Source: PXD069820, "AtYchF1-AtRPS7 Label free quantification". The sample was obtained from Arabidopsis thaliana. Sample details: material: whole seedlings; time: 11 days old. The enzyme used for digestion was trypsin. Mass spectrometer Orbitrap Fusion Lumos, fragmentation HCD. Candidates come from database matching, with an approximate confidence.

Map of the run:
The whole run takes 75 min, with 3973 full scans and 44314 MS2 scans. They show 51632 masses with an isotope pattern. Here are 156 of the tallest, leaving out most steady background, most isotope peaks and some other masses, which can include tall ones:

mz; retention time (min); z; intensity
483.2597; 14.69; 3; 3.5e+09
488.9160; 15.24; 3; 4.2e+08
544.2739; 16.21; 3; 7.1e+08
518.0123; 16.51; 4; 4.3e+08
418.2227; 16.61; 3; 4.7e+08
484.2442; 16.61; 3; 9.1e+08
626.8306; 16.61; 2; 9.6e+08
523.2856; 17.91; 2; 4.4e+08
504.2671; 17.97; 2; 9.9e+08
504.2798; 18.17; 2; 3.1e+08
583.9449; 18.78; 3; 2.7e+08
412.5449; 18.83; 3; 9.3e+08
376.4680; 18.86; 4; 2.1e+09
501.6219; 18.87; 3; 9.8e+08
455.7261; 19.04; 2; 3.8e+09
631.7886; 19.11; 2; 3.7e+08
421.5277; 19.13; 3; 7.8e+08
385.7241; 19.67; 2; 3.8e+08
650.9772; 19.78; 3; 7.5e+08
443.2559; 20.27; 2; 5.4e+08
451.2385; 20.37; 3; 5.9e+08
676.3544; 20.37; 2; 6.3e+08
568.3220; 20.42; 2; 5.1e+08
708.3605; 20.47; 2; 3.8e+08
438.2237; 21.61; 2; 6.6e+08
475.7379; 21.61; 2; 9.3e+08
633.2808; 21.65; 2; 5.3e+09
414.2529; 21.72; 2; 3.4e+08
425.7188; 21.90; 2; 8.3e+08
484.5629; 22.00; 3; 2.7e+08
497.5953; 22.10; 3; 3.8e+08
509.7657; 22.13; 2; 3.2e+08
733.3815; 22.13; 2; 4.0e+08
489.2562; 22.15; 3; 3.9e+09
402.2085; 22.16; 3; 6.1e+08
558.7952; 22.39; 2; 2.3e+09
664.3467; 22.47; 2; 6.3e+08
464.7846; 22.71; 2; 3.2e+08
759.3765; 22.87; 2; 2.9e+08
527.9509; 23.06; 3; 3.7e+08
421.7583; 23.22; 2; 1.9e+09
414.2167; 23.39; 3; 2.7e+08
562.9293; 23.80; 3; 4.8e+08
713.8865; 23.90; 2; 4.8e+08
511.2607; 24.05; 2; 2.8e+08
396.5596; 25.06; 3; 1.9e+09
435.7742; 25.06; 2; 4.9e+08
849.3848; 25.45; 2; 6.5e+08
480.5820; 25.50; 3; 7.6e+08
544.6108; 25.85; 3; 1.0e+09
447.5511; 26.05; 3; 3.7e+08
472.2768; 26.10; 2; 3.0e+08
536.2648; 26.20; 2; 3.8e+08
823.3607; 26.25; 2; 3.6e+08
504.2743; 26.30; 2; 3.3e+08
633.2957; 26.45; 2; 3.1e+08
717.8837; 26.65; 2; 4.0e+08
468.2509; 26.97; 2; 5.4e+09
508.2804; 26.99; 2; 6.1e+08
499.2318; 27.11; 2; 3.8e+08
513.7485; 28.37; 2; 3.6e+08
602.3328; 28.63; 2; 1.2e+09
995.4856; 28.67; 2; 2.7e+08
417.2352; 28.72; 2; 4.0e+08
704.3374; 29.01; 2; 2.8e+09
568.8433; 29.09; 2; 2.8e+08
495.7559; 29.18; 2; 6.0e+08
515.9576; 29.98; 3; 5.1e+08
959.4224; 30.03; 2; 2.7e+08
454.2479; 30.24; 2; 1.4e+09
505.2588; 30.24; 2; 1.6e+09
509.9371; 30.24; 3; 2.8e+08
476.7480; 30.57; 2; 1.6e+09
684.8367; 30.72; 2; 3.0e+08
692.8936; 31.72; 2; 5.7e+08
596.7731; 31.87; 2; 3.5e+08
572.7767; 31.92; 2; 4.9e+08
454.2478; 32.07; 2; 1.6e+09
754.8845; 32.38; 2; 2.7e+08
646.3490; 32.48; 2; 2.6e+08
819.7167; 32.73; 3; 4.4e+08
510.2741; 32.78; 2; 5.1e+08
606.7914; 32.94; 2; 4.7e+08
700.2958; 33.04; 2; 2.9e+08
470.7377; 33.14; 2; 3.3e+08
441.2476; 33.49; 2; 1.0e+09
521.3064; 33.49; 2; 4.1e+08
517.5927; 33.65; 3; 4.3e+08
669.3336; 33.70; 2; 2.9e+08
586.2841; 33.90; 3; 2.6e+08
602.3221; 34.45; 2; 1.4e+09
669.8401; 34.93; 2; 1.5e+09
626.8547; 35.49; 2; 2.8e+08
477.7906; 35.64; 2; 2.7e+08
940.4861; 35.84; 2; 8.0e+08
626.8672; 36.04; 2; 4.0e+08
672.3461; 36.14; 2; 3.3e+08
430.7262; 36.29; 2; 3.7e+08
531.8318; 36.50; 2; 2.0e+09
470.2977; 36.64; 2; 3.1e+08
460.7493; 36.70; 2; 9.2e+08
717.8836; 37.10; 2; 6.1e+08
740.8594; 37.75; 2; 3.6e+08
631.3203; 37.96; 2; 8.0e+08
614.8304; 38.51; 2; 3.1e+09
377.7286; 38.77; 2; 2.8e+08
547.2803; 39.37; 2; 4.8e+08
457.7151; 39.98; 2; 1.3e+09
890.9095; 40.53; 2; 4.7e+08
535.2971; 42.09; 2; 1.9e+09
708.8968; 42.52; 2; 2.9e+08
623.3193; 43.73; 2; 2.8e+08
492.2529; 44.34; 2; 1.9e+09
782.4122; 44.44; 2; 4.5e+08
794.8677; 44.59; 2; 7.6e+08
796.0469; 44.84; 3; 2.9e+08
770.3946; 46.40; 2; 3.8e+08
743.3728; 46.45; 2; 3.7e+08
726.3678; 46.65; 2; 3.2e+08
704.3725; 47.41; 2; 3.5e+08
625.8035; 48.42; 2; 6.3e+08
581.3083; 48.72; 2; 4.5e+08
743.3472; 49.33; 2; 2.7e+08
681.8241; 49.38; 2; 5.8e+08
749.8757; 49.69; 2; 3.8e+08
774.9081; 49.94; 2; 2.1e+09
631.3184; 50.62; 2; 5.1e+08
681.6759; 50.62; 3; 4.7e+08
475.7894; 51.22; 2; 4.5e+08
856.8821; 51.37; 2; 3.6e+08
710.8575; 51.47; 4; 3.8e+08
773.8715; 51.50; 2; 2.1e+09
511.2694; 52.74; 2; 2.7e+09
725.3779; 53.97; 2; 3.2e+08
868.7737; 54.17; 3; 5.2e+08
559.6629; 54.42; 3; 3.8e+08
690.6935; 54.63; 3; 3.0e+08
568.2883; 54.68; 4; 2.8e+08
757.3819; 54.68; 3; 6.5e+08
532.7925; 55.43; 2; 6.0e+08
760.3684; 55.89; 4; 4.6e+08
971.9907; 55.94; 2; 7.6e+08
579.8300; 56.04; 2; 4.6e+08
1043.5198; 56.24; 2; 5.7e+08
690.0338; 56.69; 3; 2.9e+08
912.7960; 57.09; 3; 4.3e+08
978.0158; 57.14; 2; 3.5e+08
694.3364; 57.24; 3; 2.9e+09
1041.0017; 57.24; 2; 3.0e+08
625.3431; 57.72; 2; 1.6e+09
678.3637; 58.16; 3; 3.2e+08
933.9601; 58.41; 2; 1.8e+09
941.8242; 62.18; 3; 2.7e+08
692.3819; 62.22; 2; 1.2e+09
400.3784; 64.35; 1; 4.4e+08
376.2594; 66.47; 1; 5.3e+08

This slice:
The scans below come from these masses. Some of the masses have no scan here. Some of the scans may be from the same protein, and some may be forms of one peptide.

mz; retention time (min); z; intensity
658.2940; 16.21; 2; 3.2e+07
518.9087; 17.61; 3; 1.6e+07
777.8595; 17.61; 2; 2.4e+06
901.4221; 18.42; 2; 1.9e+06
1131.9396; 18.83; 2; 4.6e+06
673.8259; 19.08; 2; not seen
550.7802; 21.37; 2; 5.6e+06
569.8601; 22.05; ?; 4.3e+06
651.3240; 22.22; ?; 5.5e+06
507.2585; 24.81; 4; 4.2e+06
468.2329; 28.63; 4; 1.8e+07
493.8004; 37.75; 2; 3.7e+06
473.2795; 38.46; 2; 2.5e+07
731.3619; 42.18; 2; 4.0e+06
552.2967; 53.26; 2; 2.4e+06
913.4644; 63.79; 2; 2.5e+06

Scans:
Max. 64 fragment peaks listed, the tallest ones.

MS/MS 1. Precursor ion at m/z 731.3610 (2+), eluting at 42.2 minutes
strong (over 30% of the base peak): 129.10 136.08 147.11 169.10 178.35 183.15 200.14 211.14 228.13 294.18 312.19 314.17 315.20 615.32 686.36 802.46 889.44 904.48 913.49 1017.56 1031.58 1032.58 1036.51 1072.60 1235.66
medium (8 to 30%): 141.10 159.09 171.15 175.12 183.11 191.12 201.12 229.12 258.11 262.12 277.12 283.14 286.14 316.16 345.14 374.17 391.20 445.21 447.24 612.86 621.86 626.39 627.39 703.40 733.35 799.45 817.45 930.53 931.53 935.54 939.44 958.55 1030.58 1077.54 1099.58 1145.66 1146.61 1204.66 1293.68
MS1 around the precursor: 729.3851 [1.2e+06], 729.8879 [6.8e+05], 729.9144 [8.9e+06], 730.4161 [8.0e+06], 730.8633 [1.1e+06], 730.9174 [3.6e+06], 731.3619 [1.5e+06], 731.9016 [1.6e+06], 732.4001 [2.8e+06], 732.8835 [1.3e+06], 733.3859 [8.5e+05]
Best match: SSTSWNIAPANWK
Confidence: 0.99
Close rivals: n/a
Matched peaks: y1-H2O at 129.10, y1 at 147.11, imm(W) at 159.09, b3-H2O at 258.11, y2-NH3 at 316.16, b4-H2O at 345.14, y3 at 447.24, y5 at 615.32, y6 at 686.36, y7 at 799.45, y8 at 913.49, y9 at 1099.58

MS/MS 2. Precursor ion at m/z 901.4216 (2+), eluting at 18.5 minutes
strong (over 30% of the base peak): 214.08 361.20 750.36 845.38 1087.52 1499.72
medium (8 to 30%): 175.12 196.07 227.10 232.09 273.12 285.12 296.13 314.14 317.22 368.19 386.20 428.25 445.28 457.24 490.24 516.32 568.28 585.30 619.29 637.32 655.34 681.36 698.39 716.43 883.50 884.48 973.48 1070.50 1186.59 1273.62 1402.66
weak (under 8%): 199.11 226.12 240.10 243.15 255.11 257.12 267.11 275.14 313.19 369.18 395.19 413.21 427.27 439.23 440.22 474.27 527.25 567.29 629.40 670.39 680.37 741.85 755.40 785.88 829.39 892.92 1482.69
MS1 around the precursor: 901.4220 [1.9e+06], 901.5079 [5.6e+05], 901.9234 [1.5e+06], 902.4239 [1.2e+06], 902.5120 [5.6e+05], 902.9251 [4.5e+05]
Best match: GSSAPESVNKPEEEWR
Confidence: 0.99
Close rivals: n/a
Matched peaks: y1 at 175.12, internal PE-CO at 199.11, b3-H2O at 214.08, internal PE at 227.10, b3 at 232.09, internal NK at 243.15, b4-H2O at 285.12, internal PES-H2O at 296.13, internal PES at 314.14, y2 at 361.20, internal PESV at 413.21, y3 at 490.24, internal PESVN at 527.25, y4 at 619.29, y10++ at 637.32, internal PESVNK at 655.34, y12-NH3++ at 741.85, y12++ at 750.36, y13++ at 785.88, y6 at 845.38, parent-NH3++ at 892.92, y7 at 973.48, y8-NH3 at 1070.50, y8 at 1087.52, y9 at 1186.59, y10 at 1273.62, y11 at 1402.66, y12-NH3 at 1482.69, y12 at 1499.72

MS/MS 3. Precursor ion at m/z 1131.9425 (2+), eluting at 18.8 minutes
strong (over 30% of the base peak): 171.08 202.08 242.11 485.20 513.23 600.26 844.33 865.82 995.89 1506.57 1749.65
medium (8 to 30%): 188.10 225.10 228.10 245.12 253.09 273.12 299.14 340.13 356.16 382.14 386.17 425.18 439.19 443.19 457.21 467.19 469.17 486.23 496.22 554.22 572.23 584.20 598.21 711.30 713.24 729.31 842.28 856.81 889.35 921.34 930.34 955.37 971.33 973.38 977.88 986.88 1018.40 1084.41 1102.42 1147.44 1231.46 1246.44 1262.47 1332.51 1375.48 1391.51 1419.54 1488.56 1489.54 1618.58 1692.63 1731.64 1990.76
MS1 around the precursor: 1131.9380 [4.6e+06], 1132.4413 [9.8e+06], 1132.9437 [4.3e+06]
Best match: unknown

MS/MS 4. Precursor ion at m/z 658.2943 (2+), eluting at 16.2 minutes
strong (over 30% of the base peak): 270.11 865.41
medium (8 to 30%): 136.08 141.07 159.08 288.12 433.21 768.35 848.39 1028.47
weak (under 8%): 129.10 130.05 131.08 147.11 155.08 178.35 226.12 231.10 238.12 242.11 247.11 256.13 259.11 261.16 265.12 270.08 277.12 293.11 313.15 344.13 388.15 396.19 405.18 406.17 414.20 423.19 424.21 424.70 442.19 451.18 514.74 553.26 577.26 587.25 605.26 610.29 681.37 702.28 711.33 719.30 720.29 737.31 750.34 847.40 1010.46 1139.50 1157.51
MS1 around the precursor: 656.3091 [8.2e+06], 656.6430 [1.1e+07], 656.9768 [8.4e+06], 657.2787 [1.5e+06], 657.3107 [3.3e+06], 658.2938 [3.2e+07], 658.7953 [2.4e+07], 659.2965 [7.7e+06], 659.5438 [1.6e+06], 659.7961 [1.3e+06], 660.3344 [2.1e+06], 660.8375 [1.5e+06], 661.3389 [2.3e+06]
Best match: GTEYPGTGEYNK
Confidence: 0.99
Close rivals: n/a
Matched peaks: y1-H2O at 129.10, a2 at 131.08, imm(Y) at 136.08, b2-H2O at 141.07, y1 at 147.11, internal PG at 155.08, b2 at 159.08, internal TE at 231.10, internal PGT-H2O at 238.12, internal PGT at 256.13, y2 at 261.16, internal EY-CO at 265.12, b3-H2O at 270.11, b3 at 288.12, internal EY at 293.11, internal PGTG at 313.15, a4 at 423.19, y8++ at 433.21, internal PGTGE at 442.19, b4 at 451.18, y9++ at 514.74, y4 at 553.26, a6 at 577.26, b6-H2O at 587.25, b6 at 605.26, y5 at 610.29, y6 at 711.33, y7-H2O at 750.34, y7 at 768.35, y8-H2O at 847.40, y8-NH3 at 848.39, y8 at 865.41, y9-H2O at 1010.46, y9 at 1028.47, y10-H2O at 1139.50, y10 at 1157.51

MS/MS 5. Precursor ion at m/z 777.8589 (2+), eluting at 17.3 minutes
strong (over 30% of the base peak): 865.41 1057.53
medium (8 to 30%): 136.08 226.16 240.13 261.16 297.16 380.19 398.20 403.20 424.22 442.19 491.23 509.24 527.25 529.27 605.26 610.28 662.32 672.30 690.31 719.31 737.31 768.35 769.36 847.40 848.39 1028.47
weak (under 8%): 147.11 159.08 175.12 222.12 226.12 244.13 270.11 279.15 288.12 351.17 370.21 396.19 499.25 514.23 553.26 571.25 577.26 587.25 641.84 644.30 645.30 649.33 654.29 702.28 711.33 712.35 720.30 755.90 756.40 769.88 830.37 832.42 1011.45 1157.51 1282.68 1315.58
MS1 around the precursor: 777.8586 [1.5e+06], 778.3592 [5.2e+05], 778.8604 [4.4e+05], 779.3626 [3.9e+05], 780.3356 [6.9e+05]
Compared with scan 4, the neutral mass is about 239.13 Da heavier. Recurring here: scan 4's y2, y4, y5, y6, y7, y8, y9 and y10. Shifted by that mass: scan 4's b2 to 398.20 (b4 here), b3 to 527.25 (b5 here), b4 to 690.31 (b6 here).
Best match: [Gln->pyro-Glu]-QKGTEYPGTGEYNK
Confidence: 0.99
Close rivals: n/a
Matched peaks: imm(Y) at 136.08, y1 at 147.11, internal GT at 159.08, b2-H2O at 222.12, b2 at 240.13, y2-NH3 at 244.13, y2 at 261.16, internal GTE-H2O at 270.11, b3-H2O at 279.15, internal GTE at 288.12, b3 at 297.16, a4 at 370.21, b4-H2O at 380.19, b4 at 398.20, y3 at 424.22, internal PGTGE at 442.19, a5 at 499.25, b5-H2O at 509.24, b5 at 527.25, y4 at 553.26, internal PGTGEY at 605.26, y5 at 610.28, a6 at 662.32, b6-H2O at 672.30, b6 at 690.31, y6 at 711.33, y7 at 768.35, y8-H2O at 847.40, y8 at 865.41, y9 at 1028.47, y10 at 1157.51, y12 at 1315.58

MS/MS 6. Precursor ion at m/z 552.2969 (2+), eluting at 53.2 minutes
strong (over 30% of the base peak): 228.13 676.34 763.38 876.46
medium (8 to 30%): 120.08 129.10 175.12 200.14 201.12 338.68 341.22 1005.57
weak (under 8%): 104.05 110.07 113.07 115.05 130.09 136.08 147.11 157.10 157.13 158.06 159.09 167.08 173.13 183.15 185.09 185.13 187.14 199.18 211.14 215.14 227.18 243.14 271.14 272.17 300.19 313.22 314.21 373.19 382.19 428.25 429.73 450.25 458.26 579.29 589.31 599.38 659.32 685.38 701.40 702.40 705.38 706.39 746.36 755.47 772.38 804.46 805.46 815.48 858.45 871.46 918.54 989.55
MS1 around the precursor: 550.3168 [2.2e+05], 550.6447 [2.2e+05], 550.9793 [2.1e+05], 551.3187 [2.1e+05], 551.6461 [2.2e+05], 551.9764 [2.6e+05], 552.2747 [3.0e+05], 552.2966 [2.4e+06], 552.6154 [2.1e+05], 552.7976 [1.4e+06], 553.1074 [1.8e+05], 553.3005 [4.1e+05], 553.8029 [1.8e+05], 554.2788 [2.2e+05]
Best match: [Carbamyl]-AILSPEQFR
Confidence: 0.85
Close rivals: none of these (0.15)
Matched peaks: b1 at 115.05, imm(F) at 120.08, internal SP-CO at 157.10, internal SP-H2O at 167.08, internal LS-CO at 173.13, y1 at 175.12, internal SP at 185.09, internal IL-CO at 199.18, a2 at 200.14, internal LS at 201.12, internal IL at 227.18, b2 at 228.13, a3 at 313.22, internal ILS at 314.21, y5++ at 338.68, b3 at 341.22, y6-H2O++ at 373.19, y6++ at 382.19, b4 at 428.25, y7-H2O++ at 429.73, y3 at 450.25, y4 at 579.29, y5-NH3 at 659.32, y5 at 676.34, y6-NH3 at 746.36, y6 at 763.38, y7-H2O at 858.45, y7 at 876.46, y8 at 989.55

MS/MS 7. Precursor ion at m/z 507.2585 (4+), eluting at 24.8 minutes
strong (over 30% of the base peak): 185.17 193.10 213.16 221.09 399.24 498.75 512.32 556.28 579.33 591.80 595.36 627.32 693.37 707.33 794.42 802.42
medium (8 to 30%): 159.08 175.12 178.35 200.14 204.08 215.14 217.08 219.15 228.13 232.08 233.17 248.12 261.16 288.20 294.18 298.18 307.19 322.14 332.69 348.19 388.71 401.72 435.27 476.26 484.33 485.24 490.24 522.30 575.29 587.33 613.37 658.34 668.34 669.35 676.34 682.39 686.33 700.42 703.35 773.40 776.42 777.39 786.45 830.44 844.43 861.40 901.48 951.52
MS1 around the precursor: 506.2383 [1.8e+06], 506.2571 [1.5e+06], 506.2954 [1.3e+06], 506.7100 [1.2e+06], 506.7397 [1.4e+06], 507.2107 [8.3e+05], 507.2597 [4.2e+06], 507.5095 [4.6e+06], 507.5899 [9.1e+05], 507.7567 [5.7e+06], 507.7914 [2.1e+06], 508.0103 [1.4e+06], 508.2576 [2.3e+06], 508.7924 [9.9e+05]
Best match: RIEITC[Carbamidomethyl]AAC[Carbamidomethyl]GGHLGHVFK
Confidence: 0.99
Close rivals: n/a
Matched peaks: y2 at 294.18, b5-H2O++ at 298.18, b5++ at 307.19, b3 at 399.24, y9++ at 476.26, a4 at 484.33, b4 at 512.32, y10++ at 556.28, y5 at 587.33, y11++ at 591.80, b5-H2O at 595.36, b5 at 613.37, y12++ at 627.32, y6 at 700.42, y13++ at 707.33, b6 at 773.40, b7 at 844.43, y9 at 951.52

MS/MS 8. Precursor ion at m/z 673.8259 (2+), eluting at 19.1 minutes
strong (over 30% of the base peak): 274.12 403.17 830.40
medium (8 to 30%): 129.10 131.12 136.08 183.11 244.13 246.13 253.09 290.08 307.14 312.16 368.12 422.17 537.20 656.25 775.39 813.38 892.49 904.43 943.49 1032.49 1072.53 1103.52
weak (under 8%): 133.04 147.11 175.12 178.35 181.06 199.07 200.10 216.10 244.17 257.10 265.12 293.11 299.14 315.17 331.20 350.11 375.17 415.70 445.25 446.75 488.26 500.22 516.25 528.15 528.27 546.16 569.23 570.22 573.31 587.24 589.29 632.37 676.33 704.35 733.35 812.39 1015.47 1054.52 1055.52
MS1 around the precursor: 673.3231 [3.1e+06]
Best match: SGVAQEAMQNGVR
Confidence: 0.90
Close rivals: n/a
Matched peaks: y1 at 175.12, b3 at 244.13, b4 at 315.17, y4 at 445.25, y5 at 573.31, y6 at 704.35, y7 at 775.39, y8 at 904.43, y9-NH3 at 1015.47, y9 at 1032.49, y10 at 1103.52
Further peaks fit a co-eluting peptide: LC[Carbamidomethyl]ELPGSGSNSPK (2+), giving y1 at 147.11, y2 at 244.17, b2 at 274.12, b3 at 403.17, b4 at 516.25, y6 at 589.29, y7 at 676.33, y8 at 733.35, y9 at 830.40, y10 at 943.49, y11 at 1072.53

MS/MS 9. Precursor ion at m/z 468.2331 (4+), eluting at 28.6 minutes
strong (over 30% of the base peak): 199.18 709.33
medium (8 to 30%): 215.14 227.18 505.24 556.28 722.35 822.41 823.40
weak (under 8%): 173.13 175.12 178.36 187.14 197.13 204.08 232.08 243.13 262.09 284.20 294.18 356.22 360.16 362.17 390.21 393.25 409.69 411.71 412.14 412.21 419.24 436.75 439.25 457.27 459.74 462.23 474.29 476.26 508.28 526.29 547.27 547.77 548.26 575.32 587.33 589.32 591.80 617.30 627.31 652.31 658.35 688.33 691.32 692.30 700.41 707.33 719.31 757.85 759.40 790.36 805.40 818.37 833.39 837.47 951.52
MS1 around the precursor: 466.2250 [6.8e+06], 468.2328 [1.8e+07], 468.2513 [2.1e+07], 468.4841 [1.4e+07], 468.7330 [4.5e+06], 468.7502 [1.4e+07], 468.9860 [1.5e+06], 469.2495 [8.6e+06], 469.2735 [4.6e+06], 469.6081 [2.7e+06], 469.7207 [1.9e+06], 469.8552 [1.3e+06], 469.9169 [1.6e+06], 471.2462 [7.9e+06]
Against scan 7, this peptide measures about 156.10 Da lighter. Recurring here: that scan's y5, y6, y9, y9++, y10++, y11++, y12++ and y13++. Shifted by that mass: scan 7's b3 to 243.13 (b2 here), b4 to 356.22 (b3 here), b5 to 457.27 (b4 here), b6 to 617.30 (b5 here), b7 to 688.33 (b6 here).
Best match: IEITC[Carbamidomethyl]AAC[Carbamidomethyl]GGHLGHVFK
Confidence: 0.99
Close rivals: n/a
Matched peaks: y3++ at 197.13, a2 at 215.14, b2 at 243.13, y2 at 294.18, b3 at 356.22, y3 at 393.25, internal C[Carbamidomethyl]GGH at 412.14, y7++ at 419.24, b4-H2O at 439.25, b4 at 457.27, y9++ at 476.26, y10-NH3++ at 547.77, y10++ at 556.28, y5 at 587.33, y11++ at 591.80, b5 at 617.30, y12++ at 627.31, b6 at 688.33, y6 at 700.41, y13++ at 707.33, y14++ at 757.85, y15-H2O++ at 805.40, y7 at 837.47, y9 at 951.52
Further peaks fit a co-eluting peptide: IIGFDNTR (2+), giving y1 at 175.12, b2 at 227.18, b3 at 284.20, y3 at 390.21, y4 at 505.24, y5 at 652.31, y6 at 709.33, y7 at 822.41

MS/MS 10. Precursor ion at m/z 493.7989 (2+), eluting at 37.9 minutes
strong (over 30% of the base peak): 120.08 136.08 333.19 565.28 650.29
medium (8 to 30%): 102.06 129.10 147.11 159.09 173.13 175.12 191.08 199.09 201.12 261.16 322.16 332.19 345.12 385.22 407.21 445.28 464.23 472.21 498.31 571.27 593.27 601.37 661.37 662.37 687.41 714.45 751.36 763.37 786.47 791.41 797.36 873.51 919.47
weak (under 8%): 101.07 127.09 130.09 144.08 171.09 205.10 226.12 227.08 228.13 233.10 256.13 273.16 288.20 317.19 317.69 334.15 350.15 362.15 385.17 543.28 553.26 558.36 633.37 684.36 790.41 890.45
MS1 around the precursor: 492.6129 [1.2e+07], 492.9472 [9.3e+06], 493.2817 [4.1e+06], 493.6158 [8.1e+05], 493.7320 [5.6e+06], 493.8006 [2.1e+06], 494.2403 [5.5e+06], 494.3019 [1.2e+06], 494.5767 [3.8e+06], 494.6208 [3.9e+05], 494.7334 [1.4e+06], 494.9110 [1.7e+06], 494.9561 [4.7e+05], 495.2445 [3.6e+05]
Best match: ISVNDLVVK
Confidence: 0.90
Close rivals: n/a
Matched peaks: y1-H2O at 129.10, y1-NH3 at 130.09, y1 at 147.11, a2 at 173.13, b2 at 201.12, y6 at 687.41, y7 at 786.47, y8 at 873.51
Further peaks fit a co-eluting peptide: IRDLYEQLIANK (3+), giving y2 at 261.16, y3 at 332.19, b3 at 385.22, y4 at 445.28, b4 at 498.31, y5 at 558.36, b5 at 661.37, b6 at 790.41

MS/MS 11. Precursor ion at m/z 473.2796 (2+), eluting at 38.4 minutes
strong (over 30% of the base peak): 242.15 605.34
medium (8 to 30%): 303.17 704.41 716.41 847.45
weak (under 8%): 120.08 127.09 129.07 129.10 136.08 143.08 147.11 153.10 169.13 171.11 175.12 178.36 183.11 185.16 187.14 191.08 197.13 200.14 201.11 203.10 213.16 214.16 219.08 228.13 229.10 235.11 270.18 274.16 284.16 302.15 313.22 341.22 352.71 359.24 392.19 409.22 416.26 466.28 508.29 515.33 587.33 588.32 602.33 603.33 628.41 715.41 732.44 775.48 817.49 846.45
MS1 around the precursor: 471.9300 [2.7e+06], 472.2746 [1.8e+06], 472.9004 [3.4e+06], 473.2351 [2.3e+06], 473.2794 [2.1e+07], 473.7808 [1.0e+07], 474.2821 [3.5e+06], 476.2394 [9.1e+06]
Best match: AGIVPVSFR
Confidence: 0.90
Close rivals: n/a
Matched peaks: imm(F) at 120.08, b2 at 129.07, internal VP-CO at 169.13, internal GI at 171.11, y1 at 175.12, internal IV-CO at 185.16, internal VP at 197.13, internal IV at 213.16, a3 at 214.16, internal SF at 235.11, b3 at 242.15, internal GIV at 270.18, internal PVS at 284.16, y5++ at 303.17, a4 at 313.22, b4 at 341.22, y6++ at 352.71, y3-NH3 at 392.19, y3 at 409.22, y4 at 508.29, y5-H2O at 587.33, y5-NH3 at 588.32, y5 at 605.34, y6 at 704.41, y7 at 817.49

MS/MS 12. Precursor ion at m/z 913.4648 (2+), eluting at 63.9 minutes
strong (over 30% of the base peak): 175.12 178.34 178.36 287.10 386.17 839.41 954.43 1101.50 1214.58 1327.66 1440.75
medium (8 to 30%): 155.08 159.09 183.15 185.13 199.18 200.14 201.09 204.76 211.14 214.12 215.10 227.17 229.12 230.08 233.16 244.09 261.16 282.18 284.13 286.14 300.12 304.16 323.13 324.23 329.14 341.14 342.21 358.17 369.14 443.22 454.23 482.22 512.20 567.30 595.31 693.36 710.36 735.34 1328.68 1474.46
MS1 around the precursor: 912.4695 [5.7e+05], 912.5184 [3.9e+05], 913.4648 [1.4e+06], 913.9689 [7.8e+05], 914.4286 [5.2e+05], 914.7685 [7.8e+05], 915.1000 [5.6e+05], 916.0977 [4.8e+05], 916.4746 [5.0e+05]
Best match: DNGVLLIFDEVMTGFR
Confidence: 0.98
Close rivals: n/a
Matched peaks: y1 at 175.12, internal LL-CO at 199.18, internal LL at 227.17, internal EV at 229.12, b2 at 230.08, internal IF-CO at 233.16, internal IF at 261.16, b3 at 287.10, a4 at 358.17, b4-NH3 at 369.14, b4 at 386.17, b5-NH3 at 482.22, b6-NH3 at 595.31, y6 at 710.36, y7 at 839.41, y8 at 954.43, y9 at 1101.50, y10 at 1214.58, y11 at 1327.66, y12 at 1440.75

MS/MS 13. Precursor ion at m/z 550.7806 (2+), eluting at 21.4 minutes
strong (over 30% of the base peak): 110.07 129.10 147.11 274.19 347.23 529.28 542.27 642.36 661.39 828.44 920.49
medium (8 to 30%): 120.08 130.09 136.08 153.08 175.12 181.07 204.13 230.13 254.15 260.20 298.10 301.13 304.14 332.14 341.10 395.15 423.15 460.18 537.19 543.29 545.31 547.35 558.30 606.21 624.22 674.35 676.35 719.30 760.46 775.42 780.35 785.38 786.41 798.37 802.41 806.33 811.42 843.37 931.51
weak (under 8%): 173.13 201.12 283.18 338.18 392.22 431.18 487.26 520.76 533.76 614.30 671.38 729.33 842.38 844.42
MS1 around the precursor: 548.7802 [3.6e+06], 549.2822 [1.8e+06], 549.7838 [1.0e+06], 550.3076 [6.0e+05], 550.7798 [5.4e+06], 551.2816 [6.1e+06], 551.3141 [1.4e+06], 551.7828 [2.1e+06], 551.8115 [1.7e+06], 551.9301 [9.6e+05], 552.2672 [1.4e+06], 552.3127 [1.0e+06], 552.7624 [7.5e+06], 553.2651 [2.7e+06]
Best match: [Carbamyl]-HC[Carbamidomethyl]VNSISLK
Confidence: 0.90
Close rivals: n/a
Matched peaks: imm(H) at 110.07, y1-H2O at 129.10, y1-NH3 at 130.09, y1 at 147.11, a1 at 153.08, b1 at 181.07, y2 at 260.20, b2 at 341.10, y3 at 347.23, b4-NH3 at 537.19, parent-NH3++ at 542.27, y5 at 547.35, b5-NH3 at 624.22, y6 at 661.39, y7 at 760.46, y8 at 920.49

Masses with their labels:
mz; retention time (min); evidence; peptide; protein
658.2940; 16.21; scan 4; GTEYPGTGEYNK; MSRB2
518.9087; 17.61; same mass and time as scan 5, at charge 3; [Gln->pyro-Glu]-QKGTEYPGTGEYNK; MSRB2
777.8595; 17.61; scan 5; [Gln->pyro-Glu]-QKGTEYPGTGEYNK; MSRB2
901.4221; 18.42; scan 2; GSSAPESVNKPEEEWR; MSRB2
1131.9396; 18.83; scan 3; unassigned; -
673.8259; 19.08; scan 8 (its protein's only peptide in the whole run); SGVAQEAMQNGVR; PAM16L2 (rests on one peptide)
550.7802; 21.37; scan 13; [Carbamyl]-HC[Carbamidomethyl]VNSISLK; MSRB2
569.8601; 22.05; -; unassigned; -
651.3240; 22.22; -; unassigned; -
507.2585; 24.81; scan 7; RIEITC[Carbamidomethyl]AAC[Carbamidomethyl]GGHLGHVFK; MSRB2
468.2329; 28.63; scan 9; IEITC[Carbamidomethyl]AAC[Carbamidomethyl]GGHLGHVFK; MSRB2
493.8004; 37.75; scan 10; ISVNDLVVK; At1g54220
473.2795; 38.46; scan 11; AGIVPVSFR; EXPA6 (or a close relative)
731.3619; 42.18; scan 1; SSTSWNIAPANWK; EXPA6
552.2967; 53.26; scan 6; [Carbamyl]-AILSPEQFR; MSRB2 (or a close relative)
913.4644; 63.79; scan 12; DNGVLLIFDEVMTGFR; GSA1

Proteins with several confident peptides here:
- Scans 1 and 11: 2 peptides of Expansin-A6 (EXPA6, Q38865). These scans cover residues 146-154 and 233-245 of its 257 residues. 1 of the peptides could also come from a close relative.
- Scans 2, 4, 5, 6, 7, 9 and 13: 7 peptides of Peptide methionine sulfoxide reductase B2, chloroplastic (MSRB2, Q9C5C8). These scans cover residues 66-90, 94-107, 157-174 and 186-194 of its 202 residues. 1 of the peptides could also come from a close relative.